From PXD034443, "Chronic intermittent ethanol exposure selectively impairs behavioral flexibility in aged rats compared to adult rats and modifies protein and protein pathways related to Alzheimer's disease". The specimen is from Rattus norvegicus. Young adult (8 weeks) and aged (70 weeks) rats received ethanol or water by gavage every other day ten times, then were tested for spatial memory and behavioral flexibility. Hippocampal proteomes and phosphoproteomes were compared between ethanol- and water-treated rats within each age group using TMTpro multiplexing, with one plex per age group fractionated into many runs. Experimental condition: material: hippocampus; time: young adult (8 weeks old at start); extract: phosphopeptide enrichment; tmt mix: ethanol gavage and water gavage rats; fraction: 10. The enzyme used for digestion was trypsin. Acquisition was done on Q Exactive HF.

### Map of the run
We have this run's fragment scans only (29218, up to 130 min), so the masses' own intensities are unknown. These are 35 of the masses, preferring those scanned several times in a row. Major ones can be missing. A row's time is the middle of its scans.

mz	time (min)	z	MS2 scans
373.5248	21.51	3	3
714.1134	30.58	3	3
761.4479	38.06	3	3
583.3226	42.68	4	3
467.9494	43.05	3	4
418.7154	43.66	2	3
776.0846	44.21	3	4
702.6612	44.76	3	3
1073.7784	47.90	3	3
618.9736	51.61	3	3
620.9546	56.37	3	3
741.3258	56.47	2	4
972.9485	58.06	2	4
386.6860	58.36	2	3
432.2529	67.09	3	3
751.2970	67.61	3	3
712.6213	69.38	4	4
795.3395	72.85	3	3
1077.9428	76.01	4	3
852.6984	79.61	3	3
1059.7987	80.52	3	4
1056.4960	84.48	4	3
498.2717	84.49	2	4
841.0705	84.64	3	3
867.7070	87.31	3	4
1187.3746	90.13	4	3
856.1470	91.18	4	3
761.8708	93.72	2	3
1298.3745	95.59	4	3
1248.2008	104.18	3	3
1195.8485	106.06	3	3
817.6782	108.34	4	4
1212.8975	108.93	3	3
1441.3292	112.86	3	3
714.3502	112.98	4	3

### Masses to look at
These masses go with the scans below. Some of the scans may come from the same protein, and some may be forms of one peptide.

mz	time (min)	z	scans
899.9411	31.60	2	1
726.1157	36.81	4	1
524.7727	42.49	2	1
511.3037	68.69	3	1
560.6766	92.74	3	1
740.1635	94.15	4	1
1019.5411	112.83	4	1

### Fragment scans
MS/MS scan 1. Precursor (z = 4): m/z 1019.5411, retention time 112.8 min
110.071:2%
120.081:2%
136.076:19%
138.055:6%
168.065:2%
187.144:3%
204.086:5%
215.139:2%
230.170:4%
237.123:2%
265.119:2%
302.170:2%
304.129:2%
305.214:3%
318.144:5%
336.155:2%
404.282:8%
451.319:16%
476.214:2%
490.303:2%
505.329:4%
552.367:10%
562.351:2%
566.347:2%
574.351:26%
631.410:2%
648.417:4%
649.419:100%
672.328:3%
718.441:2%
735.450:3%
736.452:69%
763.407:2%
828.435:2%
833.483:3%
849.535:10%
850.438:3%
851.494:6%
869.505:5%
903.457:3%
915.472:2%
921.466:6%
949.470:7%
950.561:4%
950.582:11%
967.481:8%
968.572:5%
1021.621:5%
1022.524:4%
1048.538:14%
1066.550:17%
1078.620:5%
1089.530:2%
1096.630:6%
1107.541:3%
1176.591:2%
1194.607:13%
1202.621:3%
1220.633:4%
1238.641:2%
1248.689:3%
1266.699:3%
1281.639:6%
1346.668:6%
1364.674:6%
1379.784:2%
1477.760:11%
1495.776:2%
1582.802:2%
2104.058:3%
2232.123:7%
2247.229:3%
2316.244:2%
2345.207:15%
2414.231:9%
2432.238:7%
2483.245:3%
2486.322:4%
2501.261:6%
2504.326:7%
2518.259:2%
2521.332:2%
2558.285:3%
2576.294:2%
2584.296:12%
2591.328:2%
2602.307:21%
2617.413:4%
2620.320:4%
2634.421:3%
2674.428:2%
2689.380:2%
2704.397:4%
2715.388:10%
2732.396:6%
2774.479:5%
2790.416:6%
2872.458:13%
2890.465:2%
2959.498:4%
Leading candidate: [TMTpro]-VTS[Phospho]PPTVQSTISSSPIHQLSSTIGTYATLSPTK[TMTpro]
Probability: 99%
Close rivals: none close
Source protein: Catenin delta 2 (Ctnnd2, F1M787)
Fragment ions:
- y1, 451.32
- y2, 552.37
- y3, 649.42
- y4, 736.45
- y5, 849.54
- y6, 950.58
- y7, 1021.62
- b1, 404.28
- b2, 505.33
- b3, 672.33
- b6, 967.48
- b7, 1066.55
- b8, 1194.61
- b9, 1281.64
- b11, 1495.78
- b12, 1582.80
- b17, 2104.06
- b18, 2232.12
- b19, 2345.21
- b20, 2432.24
- b22, 2620.32
- b24, 2790.42
- y3-H2O, 631.41
- y4-H2O, 718.44
- b3-H3PO4, 574.35
- b6-H3PO4, 869.51
- b6-H2O, 949.47
- b7-H3PO4, 968.57
- b7-H2O, 1048.54
- b8-H3PO4, 1096.63
- b8-H2O, 1176.59
- b10-H2O, 1364.67
- b11-H2O, 1477.76
- b19-H3PO4, 2247.23
- b20-H2O, 2414.23
- b21-H2O, 2501.26
- b22-H2O, 2602.31
- b23-H2O, 2715.39
- internal-TI-CO, 187.14
- internal-TI, 215.14
- internal-TY-CO, 237.12
- internal-TY, 265.12
- internal-STI, 302.17
- internal-TYA-H2O, 318.14
- internal-TYA, 336.16
- Imm-H, 110.07
- Imm-Y, 136.08
- tag ion, 305.21

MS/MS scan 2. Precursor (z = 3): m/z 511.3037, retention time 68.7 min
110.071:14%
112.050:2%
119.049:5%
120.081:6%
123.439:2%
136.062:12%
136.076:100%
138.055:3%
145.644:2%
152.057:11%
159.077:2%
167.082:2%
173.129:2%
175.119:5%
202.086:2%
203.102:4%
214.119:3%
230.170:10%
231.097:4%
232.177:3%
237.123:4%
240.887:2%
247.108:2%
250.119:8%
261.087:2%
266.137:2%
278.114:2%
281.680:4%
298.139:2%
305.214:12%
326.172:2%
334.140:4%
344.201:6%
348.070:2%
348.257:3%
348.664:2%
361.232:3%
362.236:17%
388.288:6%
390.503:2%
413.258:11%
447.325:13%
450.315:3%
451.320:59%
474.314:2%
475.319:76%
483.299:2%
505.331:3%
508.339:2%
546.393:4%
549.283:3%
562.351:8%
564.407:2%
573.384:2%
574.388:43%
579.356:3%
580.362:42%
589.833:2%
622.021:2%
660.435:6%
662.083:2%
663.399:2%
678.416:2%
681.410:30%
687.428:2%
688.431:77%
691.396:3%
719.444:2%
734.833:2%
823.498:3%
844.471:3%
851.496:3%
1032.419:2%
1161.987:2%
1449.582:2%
Leading candidate: [TMTpro]-GIVNYTEK[TMTpro]
Probability: 99%
Close rivals: none close
Source protein: Prolyl endopeptidase-like (Prepl, Q5HZA6)
Fragment ions:
- y1, 451.32
- y2, 580.36
- y3, 681.41
- y4, 844.47
- b1, 362.24
- b2, 475.32
- b3, 574.39
- b4, 688.43
- b5, 851.50
- y2-H2O, 562.35
- y2-H2O^2+, 281.68
- y3-H2O, 663.40
- a2, 447.33
- a3, 546.39
- a4, 660.44
- a5, 823.50
- internal-TE-CO, 203.10
- internal-VN, 214.12
- internal-TE, 231.10
- internal-NY-CO, 250.12
- internal-NY, 278.11
- Imm-Y, 136.08
- tag ion, 305.21

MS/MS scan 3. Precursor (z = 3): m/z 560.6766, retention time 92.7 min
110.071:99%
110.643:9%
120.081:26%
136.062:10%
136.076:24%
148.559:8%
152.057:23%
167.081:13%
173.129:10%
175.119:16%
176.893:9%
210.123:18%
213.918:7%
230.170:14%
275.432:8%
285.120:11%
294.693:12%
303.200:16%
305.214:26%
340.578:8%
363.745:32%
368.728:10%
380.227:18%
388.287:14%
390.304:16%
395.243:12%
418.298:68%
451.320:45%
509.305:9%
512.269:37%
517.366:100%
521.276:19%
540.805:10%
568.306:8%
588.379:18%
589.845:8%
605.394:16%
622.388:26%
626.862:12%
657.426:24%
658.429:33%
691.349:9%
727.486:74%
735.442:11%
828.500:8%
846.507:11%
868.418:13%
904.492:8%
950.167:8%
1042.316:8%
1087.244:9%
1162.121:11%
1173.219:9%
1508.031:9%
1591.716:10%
Leading candidate: [TMTpro]-LVPMTVFHK[TMTpro]
Probability: 99%
Close rivals: none close
Source protein: Prolyl endopeptidase-like (Prepl, Q5HZA6)
Fragment ions:
- y1, 451.32
- y2, 588.38
- y2^2+, 294.69
- y3, 735.44
- b1, 418.30
- b2, 517.37
- b5, 846.51
- b5-H2O, 828.50
- a1, 390.30
- Imm-H, 110.07
- Imm-F, 120.08
- tag ion, 305.21

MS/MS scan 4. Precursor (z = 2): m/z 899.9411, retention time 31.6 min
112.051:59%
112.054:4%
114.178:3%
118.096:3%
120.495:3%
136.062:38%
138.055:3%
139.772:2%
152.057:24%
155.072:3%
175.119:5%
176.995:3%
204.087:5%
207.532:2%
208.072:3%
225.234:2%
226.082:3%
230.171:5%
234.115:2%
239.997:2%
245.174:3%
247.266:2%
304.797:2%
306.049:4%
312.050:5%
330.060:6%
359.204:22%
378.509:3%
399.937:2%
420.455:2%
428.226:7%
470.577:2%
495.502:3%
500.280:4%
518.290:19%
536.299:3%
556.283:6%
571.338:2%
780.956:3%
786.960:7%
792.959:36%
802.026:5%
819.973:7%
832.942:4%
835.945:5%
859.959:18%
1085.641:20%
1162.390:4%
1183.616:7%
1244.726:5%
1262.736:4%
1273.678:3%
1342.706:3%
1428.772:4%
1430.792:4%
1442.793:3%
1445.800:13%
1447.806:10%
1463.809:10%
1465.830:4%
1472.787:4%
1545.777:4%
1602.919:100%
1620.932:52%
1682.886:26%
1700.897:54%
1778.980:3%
Leading candidate: [TMTpro]-GSS[Phospho]PK[TMTpro]QS[Phospho]PSR
Probability: 80%
Close rivals: [TMTpro]-GS[Phospho]SPK[TMTpro]QS[Phospho]PSR (prob. 5%); anything else (prob. 15%)
The site of the modification is ambiguous.
Source protein: Catenin delta 2 (Ctnnd2, F1M787)
Fragment ions for the first candidate:
- y1, 175.12
- y3, 359.20
- y7, 1183.62
- b6, 1273.68
- y4-H3PO4, 428.23
- y5-H3PO4, 556.28
- y7-H3PO4, 1085.64
- b3-H3PO4, 518.29
- b7-H3PO4, 1342.71

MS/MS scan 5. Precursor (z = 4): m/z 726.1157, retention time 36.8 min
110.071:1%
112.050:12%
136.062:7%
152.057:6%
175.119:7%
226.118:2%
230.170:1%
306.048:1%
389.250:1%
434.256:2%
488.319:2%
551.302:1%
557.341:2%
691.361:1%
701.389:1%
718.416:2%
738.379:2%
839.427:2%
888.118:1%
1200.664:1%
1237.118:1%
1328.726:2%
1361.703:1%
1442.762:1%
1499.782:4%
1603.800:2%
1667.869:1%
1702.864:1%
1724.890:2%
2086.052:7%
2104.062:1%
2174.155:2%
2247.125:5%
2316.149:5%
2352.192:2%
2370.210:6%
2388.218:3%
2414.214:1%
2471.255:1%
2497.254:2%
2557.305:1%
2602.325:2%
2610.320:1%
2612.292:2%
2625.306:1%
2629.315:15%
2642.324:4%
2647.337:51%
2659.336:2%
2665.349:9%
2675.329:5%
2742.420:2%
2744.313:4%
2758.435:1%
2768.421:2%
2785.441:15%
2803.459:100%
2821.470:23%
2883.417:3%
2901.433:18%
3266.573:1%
Leading candidate: [TMTpro]-EQRPGSAAVQNGPAGHNRDS[Phospho]VTLR
Probability: 99%
Close rivals: none close
Source protein: Raftlin lipid raft linker 1 (Rftn1, A0ABK0M184)
Fragment ions:
- y1, 175.12
- y3, 389.25
- y4, 488.32
- b1, 434.26
- b3, 718.42
- b8^2+, 551.30
- b9, 1200.66
- b10, 1328.73
- b11, 1442.76
- b12, 1499.78
- b14, 1667.87
- b15, 1724.89
- b19, 2247.13
- y5-H3PO4, 557.34
- y13-H3PO4, 1361.70
- y14-H3PO4^2+, 738.38
- y15-H3PO4, 1603.80
- y16-H3PO4, 1702.86
- y21-H3PO4, 2086.05
- y23-H3PO4, 2370.21
- b3-NH3, 701.39
- b20-H3PO4, 2316.15
- precursor, 2901.43
- internal-GPA, 226.12
- Imm-H, 110.07

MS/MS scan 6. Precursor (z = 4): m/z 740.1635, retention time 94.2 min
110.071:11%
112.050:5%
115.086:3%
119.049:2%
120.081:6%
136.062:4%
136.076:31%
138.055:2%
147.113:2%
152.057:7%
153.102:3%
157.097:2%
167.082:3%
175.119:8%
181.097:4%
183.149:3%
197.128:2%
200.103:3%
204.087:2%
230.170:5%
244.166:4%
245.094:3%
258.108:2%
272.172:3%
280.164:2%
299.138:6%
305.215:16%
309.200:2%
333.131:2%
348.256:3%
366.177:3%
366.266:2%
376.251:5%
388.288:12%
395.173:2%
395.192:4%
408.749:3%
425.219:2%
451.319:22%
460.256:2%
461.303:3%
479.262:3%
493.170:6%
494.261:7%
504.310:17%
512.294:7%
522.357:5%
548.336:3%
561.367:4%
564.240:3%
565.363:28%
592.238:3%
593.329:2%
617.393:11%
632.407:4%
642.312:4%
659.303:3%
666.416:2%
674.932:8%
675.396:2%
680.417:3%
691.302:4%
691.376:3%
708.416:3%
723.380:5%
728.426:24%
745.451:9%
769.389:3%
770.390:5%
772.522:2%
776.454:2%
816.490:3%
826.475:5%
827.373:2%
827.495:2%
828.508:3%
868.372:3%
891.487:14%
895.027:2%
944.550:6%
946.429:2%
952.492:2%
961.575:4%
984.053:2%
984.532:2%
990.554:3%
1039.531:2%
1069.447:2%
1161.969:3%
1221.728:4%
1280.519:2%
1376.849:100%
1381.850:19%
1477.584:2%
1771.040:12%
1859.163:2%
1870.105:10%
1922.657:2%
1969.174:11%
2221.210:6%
Leading candidate: [TMTpro]-AQIQAQK[TMTpro]PS[Phospho]IDVVYYNK[TMTpro]
Probability: 99%
Close rivals: none close
Source protein: Sideroflexin-3 (Sfxn3, Q9JHY2)
Fragment ions:
- y1, 451.32
- y2, 565.36
- y3, 728.43
- y4, 891.49
- y5, 990.55
- b1, 376.25
- b2, 504.31
- b3, 617.39
- b4, 745.45
- b5, 816.49
- b6, 944.55
- b7, 1376.85
- y2-NH3, 548.34
- b7-NH3^2+, 680.42
- b10-H3PO4^2+, 828.51
- b11-H3PO4, 1771.04
- b12-H3PO4, 1870.11
- b13-H3PO4, 1969.17
- a1, 348.26
- internal-QA, 200.10
- internal-PS[Phospho]ID, 493.17
- internal-QK[TMTpro], 561.37
- internal-PS[Phospho]IDV, 592.24
- internal-AQK[TMTpro], 632.41
- internal-PS[Phospho]IDVV, 691.30
- Imm-Y, 136.08
- tag ion, 305.22

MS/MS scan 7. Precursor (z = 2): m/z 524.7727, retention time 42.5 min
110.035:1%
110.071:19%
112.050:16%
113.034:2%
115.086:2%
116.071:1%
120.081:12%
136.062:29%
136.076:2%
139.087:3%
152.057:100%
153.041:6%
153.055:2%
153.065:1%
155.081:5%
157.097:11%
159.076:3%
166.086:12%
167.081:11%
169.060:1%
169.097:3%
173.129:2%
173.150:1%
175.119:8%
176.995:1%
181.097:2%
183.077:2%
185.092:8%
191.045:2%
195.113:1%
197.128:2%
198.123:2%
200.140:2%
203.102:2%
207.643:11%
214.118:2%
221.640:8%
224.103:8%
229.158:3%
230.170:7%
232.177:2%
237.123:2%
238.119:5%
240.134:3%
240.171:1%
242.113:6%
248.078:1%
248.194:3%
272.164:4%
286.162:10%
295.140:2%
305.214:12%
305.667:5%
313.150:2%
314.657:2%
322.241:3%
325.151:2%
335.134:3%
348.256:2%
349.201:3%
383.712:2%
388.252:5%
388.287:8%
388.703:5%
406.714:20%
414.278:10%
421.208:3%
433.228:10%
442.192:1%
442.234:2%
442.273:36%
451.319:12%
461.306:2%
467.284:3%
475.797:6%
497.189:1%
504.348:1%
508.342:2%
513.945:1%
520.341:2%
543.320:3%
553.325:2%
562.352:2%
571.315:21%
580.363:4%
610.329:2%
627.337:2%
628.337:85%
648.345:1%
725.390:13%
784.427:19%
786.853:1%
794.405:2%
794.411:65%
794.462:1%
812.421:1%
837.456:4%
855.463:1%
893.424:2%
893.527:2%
Leading candidate: [TMTpro]-HEGPSAF
Probability: 95%
Close rivals: none close
Source protein: Mitochondrial glutamate carrier 1 (Slc25a22, A0A0G2K5L2)
Fragment ions:
- y1, 166.09
- y2, 237.12
- y4, 421.21
- b1, 442.27
- b2, 571.32
- b3, 628.34
- b4, 725.39
- b5, 812.42
- b5^2+, 406.71
- b6^2+, 442.23
- b3-H2O, 610.33
- b5-H2O, 794.41
- b6-H2O^2+, 433.23
- a1, 414.28
- a2, 543.32
- a5, 784.43
- internal-GP, 155.08
- internal-PS-CO, 157.10
- internal-SA, 159.08
- internal-PS-H2O, 167.08
- internal-PS, 185.09
- internal-GPS-H2O, 224.10
- internal-GPS, 242.11
- internal-GPSA, 313.15
- Imm-H, 110.07
- Imm-F, 120.08
- tag ion, 305.21

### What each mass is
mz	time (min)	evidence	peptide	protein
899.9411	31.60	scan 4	[TMTpro]-GSS[Phospho]PK[TMTpro]QS[Phospho]PSR (site uncertain)	Ctnnd2
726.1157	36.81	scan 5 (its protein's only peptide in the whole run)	[TMTpro]-EQRPGSAAVQNGPAGHNRDS[Phospho]VTLR	Rftn1 (rests on one peptide)
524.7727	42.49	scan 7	[TMTpro]-HEGPSAF	Slc25a22
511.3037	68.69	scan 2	[TMTpro]-GIVNYTEK[TMTpro]	Prepl
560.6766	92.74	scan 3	[TMTpro]-LVPMTVFHK[TMTpro]	Prepl
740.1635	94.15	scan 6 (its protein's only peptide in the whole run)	[TMTpro]-AQIQAQK[TMTpro]PS[Phospho]IDVVYYNK[TMTpro]	Sfxn3 (rests on one peptide)
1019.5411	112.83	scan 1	[TMTpro]-VTS[Phospho]PPTVQSTISSSPIHQLSSTIGTYATLSPTK[TMTpro]	Ctnnd2

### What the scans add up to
- Scans 1 and 4: 2 peptides of Catenin delta 2 (Ctnnd2, F1M787). These scans cover residues 294-303 and 328-360 of its 1247 residues.
- Scans 2 and 3: 2 peptides of Prolyl endopeptidase-like (Prepl, Q5HZA6). These scans cover residues 454-462 and 651-658 of its 726 residues.